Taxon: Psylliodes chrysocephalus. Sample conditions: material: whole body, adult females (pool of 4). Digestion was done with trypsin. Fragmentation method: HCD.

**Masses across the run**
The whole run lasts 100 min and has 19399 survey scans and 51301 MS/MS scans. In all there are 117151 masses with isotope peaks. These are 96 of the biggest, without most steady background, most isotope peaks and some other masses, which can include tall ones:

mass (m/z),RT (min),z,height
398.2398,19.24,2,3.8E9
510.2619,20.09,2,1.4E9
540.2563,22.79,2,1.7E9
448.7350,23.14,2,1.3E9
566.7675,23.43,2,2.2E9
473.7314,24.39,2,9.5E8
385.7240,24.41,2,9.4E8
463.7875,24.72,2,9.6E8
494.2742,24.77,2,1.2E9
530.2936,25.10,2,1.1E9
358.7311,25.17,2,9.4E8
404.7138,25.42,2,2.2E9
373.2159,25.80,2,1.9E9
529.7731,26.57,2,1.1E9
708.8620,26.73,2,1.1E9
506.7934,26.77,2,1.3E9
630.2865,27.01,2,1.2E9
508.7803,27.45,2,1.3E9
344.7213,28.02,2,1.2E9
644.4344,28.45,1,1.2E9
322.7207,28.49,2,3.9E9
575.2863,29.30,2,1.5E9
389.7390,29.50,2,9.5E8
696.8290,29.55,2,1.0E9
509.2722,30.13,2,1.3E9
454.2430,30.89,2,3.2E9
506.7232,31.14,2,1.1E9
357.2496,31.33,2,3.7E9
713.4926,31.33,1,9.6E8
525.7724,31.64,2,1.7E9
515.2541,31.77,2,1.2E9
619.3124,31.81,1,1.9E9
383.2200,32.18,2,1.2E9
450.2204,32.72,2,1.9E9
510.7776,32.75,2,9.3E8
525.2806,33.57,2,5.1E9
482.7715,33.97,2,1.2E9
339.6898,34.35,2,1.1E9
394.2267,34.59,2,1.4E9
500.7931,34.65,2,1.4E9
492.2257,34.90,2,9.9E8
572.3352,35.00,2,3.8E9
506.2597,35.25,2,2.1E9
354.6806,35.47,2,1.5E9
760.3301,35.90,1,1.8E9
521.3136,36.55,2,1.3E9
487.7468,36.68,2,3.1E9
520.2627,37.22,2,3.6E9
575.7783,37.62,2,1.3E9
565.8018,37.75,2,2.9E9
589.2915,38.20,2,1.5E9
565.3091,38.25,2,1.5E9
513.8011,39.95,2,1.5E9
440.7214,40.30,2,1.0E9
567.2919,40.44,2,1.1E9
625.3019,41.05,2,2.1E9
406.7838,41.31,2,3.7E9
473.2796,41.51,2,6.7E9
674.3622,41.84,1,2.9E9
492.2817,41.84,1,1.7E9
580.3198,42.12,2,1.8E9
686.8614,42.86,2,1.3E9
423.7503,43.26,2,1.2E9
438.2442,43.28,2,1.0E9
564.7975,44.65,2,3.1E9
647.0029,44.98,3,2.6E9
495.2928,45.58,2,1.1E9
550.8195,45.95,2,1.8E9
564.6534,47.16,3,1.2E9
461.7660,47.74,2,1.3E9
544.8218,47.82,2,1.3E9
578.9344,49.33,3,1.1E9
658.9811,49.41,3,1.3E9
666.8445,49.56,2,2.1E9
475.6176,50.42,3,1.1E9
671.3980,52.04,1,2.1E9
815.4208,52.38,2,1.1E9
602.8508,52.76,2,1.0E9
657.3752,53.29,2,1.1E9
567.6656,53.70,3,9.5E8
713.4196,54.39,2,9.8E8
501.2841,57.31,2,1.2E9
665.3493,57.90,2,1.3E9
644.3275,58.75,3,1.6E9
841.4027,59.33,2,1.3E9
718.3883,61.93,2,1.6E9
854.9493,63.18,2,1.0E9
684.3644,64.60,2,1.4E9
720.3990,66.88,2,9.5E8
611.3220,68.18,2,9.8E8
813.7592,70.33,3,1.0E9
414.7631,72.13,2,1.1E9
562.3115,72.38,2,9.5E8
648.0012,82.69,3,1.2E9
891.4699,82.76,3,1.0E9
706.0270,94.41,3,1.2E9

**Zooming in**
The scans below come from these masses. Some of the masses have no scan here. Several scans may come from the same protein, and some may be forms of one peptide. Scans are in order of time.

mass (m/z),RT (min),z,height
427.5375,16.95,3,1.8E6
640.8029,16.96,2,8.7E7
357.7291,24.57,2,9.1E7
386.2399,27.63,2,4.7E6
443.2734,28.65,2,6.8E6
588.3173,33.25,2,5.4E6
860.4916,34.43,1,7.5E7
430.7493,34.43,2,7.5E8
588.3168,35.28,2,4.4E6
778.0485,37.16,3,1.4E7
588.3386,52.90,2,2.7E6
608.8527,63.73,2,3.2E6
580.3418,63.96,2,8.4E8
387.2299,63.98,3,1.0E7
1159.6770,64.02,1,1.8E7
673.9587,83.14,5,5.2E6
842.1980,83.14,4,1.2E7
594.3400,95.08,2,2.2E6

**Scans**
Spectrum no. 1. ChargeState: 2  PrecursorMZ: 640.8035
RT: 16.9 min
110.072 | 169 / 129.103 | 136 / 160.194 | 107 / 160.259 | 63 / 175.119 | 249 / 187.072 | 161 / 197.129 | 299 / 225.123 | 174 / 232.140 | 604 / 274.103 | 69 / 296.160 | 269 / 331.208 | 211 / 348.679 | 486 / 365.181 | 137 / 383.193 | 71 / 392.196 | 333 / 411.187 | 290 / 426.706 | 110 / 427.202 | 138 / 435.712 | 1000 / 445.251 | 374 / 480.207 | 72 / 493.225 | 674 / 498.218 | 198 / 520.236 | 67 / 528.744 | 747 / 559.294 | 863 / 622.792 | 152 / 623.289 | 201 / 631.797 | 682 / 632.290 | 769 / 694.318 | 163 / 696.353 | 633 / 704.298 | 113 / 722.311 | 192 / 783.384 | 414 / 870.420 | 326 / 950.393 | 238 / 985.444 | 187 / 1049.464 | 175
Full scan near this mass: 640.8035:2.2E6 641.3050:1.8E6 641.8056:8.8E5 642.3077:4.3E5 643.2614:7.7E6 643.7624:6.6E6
Ions assigned: 175.119 y1+, 232.140 y2+, 331.208 y3+, 445.251 y4+, 559.294 y5+, 696.353 y6+, 348.679 y6++, 783.384 y7+, 392.196 y7++, 870.420 y8+, 435.712 y8++, 985.444 y9+, 493.225 y9++, 528.744 y10++, 225.123 b2+, 296.160 b3+, 411.187 b4+, 498.218 b5+, 722.311 b7+, 950.393 b9+, 1049.464 b10+, 383.193 y7-H2O++, 426.706 y8-H2O++, 427.202 y8-NH3++, 520.236 y10-NH3++, 480.207 b5-H2O+, 704.298 b7-H2O+, 197.129 a2+, 694.318 a7+, 631.797 parent-H2O++, 632.290 parent-NH3++, 187.072 internal-AD, 274.103 internal-ADS, 110.072 immonium H
Ranked matches:
#1 [-17.0265]-QIADSSHNNVGR	0.99
Protein: Uncharacterized protein (PSYICH_LOCUS665, A0A9P0CKB1)

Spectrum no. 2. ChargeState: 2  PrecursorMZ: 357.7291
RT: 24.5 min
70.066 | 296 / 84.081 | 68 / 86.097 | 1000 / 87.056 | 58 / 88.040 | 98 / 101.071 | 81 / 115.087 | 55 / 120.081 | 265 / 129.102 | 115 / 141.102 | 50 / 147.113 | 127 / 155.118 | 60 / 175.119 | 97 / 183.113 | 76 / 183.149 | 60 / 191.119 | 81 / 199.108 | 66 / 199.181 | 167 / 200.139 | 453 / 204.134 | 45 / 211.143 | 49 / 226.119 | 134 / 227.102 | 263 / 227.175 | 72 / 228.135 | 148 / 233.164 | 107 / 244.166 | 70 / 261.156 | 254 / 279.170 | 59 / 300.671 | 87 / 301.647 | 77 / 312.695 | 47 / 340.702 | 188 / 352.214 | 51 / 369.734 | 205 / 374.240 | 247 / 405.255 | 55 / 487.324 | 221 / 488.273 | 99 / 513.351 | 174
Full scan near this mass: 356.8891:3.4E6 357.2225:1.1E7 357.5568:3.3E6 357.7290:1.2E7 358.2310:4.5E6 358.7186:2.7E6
Ions assigned: 147.113 y1+, 487.324 y5+, 244.166 y5++, 228.135 b2+, 129.102 y1-H2O+, 87.056 a1+, 200.139 a2+, 84.081 immonium K-NH3, 86.097 immonium L/I
Ranked matches:
#1 NLAVGLK	0.35
#2 something unlisted	0.65
Protein: Uncharacterized protein (PSYICH_LOCUS665, A0A9P0CKB1), if the peptide is right

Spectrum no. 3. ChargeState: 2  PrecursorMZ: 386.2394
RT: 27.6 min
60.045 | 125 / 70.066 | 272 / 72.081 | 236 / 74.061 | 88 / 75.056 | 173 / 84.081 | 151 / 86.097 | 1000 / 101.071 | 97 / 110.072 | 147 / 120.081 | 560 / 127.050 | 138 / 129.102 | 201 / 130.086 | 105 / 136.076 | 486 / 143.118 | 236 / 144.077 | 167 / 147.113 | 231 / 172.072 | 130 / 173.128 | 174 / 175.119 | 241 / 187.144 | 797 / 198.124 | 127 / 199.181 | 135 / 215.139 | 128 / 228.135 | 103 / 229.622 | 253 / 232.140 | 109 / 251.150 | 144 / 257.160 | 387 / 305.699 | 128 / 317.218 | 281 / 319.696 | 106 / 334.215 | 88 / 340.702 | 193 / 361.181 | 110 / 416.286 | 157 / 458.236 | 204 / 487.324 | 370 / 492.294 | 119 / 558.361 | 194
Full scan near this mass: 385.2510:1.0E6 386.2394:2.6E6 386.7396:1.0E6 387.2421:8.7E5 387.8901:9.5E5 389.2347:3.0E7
Ions assigned: 147.113 y1+, 317.218 y3+, 416.286 y4+, 487.324 y5+, 172.072 b1+, 129.102 y1-H2O+, 130.086 y1-NH3+, 144.077 a1+, 257.160 a2+, 228.135 internal-AVG, 72.081 immonium V, 84.081 immonium K-NH3, 86.097 immonium L/I
Ranked matches:
#1 [+57.0215]-NLAVGLK	0.90
Protein: Uncharacterized protein (PSYICH_LOCUS665, A0A9P0CKB1)

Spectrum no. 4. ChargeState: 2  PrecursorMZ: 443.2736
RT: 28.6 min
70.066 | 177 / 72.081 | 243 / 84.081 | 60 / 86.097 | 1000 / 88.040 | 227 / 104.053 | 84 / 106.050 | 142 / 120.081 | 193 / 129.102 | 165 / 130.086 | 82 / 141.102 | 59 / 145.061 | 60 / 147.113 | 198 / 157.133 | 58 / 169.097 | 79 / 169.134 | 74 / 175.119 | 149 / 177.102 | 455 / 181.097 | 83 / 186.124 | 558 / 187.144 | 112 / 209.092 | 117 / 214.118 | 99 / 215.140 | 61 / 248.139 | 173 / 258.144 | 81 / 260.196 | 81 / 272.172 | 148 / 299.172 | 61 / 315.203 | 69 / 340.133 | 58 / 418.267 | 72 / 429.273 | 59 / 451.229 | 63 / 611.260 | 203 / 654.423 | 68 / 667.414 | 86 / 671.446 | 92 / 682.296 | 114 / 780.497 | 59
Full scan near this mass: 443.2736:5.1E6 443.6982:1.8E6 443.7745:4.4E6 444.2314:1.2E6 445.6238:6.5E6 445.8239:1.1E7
Ions assigned: 106.050 y1+, 429.273 y4+, 145.061 b2+, 258.144 b3+, 667.414 b7+, 780.497 b8+, 88.040 y1-H2O+, 70.066 immonium P, 84.081 immonium K-NH3, 86.097 immonium L/I
Ranked matches:
#1 SGLAKPLLS	0.65
#2 something unlisted	0.35
Protein: Uncharacterized protein (PSYICH_LOCUS665, A0A9P0CKB1), if the peptide is right

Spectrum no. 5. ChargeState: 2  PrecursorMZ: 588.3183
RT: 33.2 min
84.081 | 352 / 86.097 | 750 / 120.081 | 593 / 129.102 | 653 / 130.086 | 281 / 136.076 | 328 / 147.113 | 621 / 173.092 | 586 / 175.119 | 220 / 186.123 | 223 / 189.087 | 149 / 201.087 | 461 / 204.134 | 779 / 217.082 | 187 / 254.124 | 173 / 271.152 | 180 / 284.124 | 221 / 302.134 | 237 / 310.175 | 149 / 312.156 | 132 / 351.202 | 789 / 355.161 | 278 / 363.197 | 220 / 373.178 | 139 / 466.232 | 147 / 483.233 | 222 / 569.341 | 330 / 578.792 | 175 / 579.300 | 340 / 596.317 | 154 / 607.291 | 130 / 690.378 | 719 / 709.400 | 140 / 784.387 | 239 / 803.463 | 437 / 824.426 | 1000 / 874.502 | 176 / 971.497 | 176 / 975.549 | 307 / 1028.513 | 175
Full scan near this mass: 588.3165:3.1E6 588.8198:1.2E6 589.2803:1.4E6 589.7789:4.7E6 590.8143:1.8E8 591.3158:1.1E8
Ions assigned: 175.119 y1+, 363.197 y3+, 690.378 y6+, 803.463 y7+, 874.502 y8+, 975.549 y9+, 201.087 b2+, 302.134 b3+, 373.178 b4+, 284.124 b3-H2O+, 355.161 b4-H2O+, 173.092 a2+, 86.097 immonium L/I
Ranked matches:
#1 AETAIS[+27.9949]LVSTR	0.85
#2 something unlisted	0.15
Protein: Uncharacterized protein (PSYICH_LOCUS665, A0A9P0CKB1)

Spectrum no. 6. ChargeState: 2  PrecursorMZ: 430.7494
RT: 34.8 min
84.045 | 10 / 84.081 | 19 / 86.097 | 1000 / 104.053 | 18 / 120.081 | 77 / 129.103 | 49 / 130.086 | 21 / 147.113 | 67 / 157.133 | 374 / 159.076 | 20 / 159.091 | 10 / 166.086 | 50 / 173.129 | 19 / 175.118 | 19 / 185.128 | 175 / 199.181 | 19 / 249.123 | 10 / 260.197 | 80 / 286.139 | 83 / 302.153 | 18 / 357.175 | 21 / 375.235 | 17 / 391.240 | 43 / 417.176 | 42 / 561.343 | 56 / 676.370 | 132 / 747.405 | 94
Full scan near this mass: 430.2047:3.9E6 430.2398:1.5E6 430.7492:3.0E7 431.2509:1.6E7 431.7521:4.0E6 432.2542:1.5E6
Ions assigned: 147.113 y1+, 260.197 y2+, 391.240 y3+, 561.343 y5+, 676.370 y6+, 747.405 y7+, 185.128 b2+, 357.175 b4+, 129.103 y1-H2O+, 130.086 y1-NH3+, 157.133 a2+, 286.139 internal-DGL, 302.153 internal-GLM, 84.081 immonium K-NH3, 86.097 immonium L/I, 104.053 immonium M
Ranked matches:
#1 LADGLMLK	0.99
Protein: Uncharacterized protein (PSYICH_LOCUS665, A0A9P0CKB1)

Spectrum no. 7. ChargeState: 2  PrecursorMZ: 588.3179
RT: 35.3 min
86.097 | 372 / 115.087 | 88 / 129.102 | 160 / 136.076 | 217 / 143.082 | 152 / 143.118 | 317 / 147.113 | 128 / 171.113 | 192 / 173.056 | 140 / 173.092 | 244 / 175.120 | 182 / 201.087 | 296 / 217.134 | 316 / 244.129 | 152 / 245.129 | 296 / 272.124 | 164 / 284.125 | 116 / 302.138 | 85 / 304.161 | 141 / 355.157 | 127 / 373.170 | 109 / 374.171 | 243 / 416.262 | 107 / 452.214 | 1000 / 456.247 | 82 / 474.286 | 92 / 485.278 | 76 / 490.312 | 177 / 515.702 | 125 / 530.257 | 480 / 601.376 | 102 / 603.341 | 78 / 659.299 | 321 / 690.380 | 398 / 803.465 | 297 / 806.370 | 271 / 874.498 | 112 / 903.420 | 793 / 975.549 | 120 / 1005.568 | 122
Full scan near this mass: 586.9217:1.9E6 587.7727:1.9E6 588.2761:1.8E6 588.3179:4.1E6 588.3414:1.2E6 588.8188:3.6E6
Same precursor as scan 5, but 2 min later. A modification may sit on another residue here, which would move the fragments between the two sites. Shared peaks include scan 5's b2+, b3+, b4+, y1+, y6+, y7+, y8+ and y9+.
Ions assigned: 175.120 y1+, 304.161 y2+, 603.341 y5+, 690.380 y6+, 803.465 y7+, 874.498 y8+, 975.549 y9+, 201.087 b2+, 302.138 b3+, 373.170 b4+, 374.171 y3-NH3+, 284.125 b3-H2O+, 355.157 b4-H2O+, 173.092 a2+, 86.097 immonium L/I
Ranked matches:
#1 AETAISLVST[+27.9949]R	0.55
#2 AETAISLVS[+27.9949]TR	0.30
#3 something unlisted	0.15
Protein: Uncharacterized protein (PSYICH_LOCUS665, A0A9P0CKB1)

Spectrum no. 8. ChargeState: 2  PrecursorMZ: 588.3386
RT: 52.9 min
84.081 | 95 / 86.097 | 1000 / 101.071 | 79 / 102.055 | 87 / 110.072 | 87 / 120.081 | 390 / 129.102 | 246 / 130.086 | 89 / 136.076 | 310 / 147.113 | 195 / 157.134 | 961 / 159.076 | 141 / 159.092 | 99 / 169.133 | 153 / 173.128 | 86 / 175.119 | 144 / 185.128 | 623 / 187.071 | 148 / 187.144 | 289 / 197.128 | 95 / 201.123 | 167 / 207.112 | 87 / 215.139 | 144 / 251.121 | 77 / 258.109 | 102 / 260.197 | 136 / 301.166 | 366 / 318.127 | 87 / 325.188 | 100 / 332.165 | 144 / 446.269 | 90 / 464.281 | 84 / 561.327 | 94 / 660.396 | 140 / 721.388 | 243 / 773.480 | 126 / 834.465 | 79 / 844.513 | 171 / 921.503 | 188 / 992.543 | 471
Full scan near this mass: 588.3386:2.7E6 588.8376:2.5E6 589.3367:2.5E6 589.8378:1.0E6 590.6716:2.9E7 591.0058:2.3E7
Ions assigned: 147.113 y1+, 260.197 y2+, 561.327 y5+, 660.396 y6+, 773.480 y7+, 844.513 y8+, 185.128 b2+, 332.165 b3+, 129.102 y1-H2O+, 130.086 y1-NH3+, 157.134 a2+, 173.128 internal-VT-CO, 201.123 internal-VT, 84.081 immonium K-NH3, 86.097 immonium L/I, 102.055 immonium E
Ranked matches:
#1 ALM[+15.9949]ALVTEALK	0.99
Protein: Uncharacterized protein (PSYICH_LOCUS665, A0A9P0CKB1)

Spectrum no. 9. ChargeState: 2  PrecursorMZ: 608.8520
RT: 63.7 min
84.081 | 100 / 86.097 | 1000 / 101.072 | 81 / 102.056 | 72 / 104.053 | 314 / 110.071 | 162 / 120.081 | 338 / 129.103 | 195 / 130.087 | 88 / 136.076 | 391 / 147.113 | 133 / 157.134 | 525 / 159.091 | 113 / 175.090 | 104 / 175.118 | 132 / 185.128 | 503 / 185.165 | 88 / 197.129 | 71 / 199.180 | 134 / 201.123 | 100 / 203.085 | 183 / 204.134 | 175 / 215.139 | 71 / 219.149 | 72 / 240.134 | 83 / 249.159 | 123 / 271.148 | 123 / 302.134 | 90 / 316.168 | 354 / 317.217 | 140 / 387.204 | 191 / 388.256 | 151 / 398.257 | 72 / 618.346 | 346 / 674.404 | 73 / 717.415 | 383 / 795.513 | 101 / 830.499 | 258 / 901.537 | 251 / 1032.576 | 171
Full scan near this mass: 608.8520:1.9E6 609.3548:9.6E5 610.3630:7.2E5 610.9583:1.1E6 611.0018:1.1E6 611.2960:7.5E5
Ions assigned: none made
Ranked matches: no confident match

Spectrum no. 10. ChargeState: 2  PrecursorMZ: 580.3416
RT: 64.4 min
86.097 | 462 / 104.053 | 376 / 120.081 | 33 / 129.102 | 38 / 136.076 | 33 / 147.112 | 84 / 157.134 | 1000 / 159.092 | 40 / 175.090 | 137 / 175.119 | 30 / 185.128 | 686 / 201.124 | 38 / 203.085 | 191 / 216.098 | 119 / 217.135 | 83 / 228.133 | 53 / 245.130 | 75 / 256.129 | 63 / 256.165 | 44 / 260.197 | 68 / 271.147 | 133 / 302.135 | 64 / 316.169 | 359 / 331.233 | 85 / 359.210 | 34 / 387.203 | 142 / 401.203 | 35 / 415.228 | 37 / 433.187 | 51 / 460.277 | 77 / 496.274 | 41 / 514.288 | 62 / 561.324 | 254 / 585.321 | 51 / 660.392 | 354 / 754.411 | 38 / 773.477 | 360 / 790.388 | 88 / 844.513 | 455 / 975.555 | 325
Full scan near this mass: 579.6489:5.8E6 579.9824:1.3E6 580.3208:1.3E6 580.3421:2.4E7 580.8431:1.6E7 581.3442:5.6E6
Against scan 8, this peptide measures about 15.99 Da lighter. The peaks in common include scan 8's b2+, y1+, y2+, y5+, y6+, y7+ and y8+. Moved by the same mass: scan 8's b3+ to 316.169.
Ions assigned: 147.112 y1+, 260.197 y2+, 331.233 y3+, 460.277 y4+, 561.324 y5+, 660.392 y6+, 773.477 y7+, 844.513 y8+, 975.555 y9+, 185.128 b2+, 316.169 b3+, 387.203 b4+, 129.102 y1-H2O+, 157.134 a2+, 359.210 a4+, 175.090 internal-MA-CO, 201.124 internal-VT, 203.085 internal-MA, 217.135 internal-LM-CO, 245.130 internal-LM, 302.135 internal-TEA, 401.203 internal-VTEA, 86.097 immonium L/I, 104.053 immonium M
Ranked matches:
#1 ALMALVTEALK	0.99
Protein: Uncharacterized protein (PSYICH_LOCUS665, A0A9P0CKB1)

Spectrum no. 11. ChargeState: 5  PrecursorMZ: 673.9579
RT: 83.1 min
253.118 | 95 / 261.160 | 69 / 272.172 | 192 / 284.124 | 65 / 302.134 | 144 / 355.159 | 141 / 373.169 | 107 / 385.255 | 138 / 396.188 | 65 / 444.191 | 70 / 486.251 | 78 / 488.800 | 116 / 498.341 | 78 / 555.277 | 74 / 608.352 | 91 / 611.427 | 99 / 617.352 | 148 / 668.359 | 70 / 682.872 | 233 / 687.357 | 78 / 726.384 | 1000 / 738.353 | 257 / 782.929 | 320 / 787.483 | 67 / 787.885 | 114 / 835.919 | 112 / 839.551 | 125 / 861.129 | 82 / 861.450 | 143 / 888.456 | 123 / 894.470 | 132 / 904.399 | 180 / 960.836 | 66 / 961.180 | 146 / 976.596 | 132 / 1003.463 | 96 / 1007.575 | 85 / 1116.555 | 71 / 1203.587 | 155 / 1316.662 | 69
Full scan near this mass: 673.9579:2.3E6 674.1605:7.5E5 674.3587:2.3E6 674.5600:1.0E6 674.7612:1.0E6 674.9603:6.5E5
Ions assigned: 272.172 y2+, 385.255 y3+, 498.341 y4+, 611.427 y5+, 839.551 y7+, 976.596 y8+, 488.800 y8++, 617.352 y10++, 682.872 y11++, 726.384 y12++, 782.929 y13++, 861.129 y22+++, 960.836 y25+++, 302.134 b3+, 373.169 b4+, 486.251 b5+, 687.357 b13++, 608.352 y10-H2O++, 888.456 y15-NH3++, 284.124 b3-H2O+, 355.159 b4-H2O+, 555.277 b6-H2O+, 668.359 b7-H2O+, 835.919 b16-H2O++
Ranked matches:
#1 AETAISLVSTRDEISDLLSMEQHIDLIIPR	0.99
Protein: Uncharacterized protein (PSYICH_LOCUS665, A0A9P0CKB1)

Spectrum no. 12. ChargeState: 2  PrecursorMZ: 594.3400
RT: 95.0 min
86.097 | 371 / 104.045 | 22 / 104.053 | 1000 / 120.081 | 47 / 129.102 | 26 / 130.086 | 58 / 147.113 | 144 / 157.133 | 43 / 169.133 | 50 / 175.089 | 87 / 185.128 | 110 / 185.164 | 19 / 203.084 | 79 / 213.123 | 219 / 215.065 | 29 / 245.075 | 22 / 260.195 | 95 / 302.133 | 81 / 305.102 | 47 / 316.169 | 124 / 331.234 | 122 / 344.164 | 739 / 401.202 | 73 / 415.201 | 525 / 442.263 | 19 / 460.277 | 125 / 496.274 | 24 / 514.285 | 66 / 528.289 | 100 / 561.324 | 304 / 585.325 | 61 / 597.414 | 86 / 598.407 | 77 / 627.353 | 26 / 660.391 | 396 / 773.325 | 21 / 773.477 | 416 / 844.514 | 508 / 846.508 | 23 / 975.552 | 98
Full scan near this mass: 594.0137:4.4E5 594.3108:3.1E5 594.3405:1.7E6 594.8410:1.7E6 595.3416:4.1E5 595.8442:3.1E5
Relative to scan 10, this peptide measures about 28.00 Da heavier. Recurring here: scan 10's y2+, y3+, y4+, y5+, y6+, y7+, y8+ and y9+. Moved by the same mass: scan 10's b2+ to 213.123, b3+ to 344.164, b4+ to 415.201.
Ions assigned: 147.113 y1+, 260.195 y2+, 331.234 y3+, 460.277 y4+, 561.324 y5+, 660.391 y6+, 773.477 y7+, 844.514 y8+, 975.552 y9+, 213.123 b2+, 344.164 b3+, 415.201 b4+, 528.289 b5+, 627.353 b6+, 129.102 y1-H2O+, 130.086 y1-NH3+, 442.263 y4-H2O+, 185.128 a2+, 316.169 a3+, 175.089 internal-MA-CO, 203.084 internal-MA, 302.133 internal-TEA, 401.202 internal-VTEA, 86.097 immonium L/I, 104.053 immonium M
Ranked matches:
#1 [+27.9949]-ALMALVTEALK	0.90
Protein: Uncharacterized protein (PSYICH_LOCUS665, A0A9P0CKB1)

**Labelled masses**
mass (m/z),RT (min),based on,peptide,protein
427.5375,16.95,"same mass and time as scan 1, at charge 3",[-17.0265]-QIADSSHNNVGR,Uncharacterized protein (A0A9P0CKB1)
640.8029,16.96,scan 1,[-17.0265]-QIADSSHNNVGR,Uncharacterized protein (A0A9P0CKB1)
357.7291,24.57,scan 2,NLAVGLK (only a guess),"Uncharacterized protein (A0A9P0CKB1), if the peptide is right"
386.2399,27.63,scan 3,[+57.0215]-NLAVGLK,Uncharacterized protein (A0A9P0CKB1)
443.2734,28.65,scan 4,SGLAKPLLS (uncertain),"Uncharacterized protein (A0A9P0CKB1), if the peptide is right"
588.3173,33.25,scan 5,AETAIS[+27.9949]LVSTR,Uncharacterized protein (A0A9P0CKB1)
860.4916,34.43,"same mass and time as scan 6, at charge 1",LADGLMLK,Uncharacterized protein (A0A9P0CKB1)
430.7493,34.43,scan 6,LADGLMLK,Uncharacterized protein (A0A9P0CKB1)
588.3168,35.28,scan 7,AETAISLVST[+27.9949]R (site uncertain),Uncharacterized protein (A0A9P0CKB1)
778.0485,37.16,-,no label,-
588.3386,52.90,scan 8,ALM[+15.9949]ALVTEALK,Uncharacterized protein (A0A9P0CKB1)
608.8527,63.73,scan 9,no label,-
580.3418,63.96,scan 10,ALMALVTEALK,Uncharacterized protein (A0A9P0CKB1)
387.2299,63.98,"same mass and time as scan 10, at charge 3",ALMALVTEALK,Uncharacterized protein (A0A9P0CKB1)
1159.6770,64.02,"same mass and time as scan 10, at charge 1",ALMALVTEALK,Uncharacterized protein (A0A9P0CKB1)
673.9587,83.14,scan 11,AETAISLVSTRDEISDLLSMEQHIDLIIPR,Uncharacterized protein (A0A9P0CKB1)
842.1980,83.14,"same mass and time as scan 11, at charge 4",AETAISLVSTRDEISDLLSMEQHIDLIIPR,Uncharacterized protein (A0A9P0CKB1)
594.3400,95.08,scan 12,[+27.9949]-ALMALVTEALK,Uncharacterized protein (A0A9P0CKB1)

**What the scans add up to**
- Scans 1, 3, 5, 6, 7, 8, 10, 11 and 12: 6 peptides of Uncharacterized protein (PSYICH_LOCUS665, A0A9P0CKB1). These scans cover residues 428-446, 453-460, 508-518 and 522-551 of its 661 residues. Scans 2 and 4 may belong here too.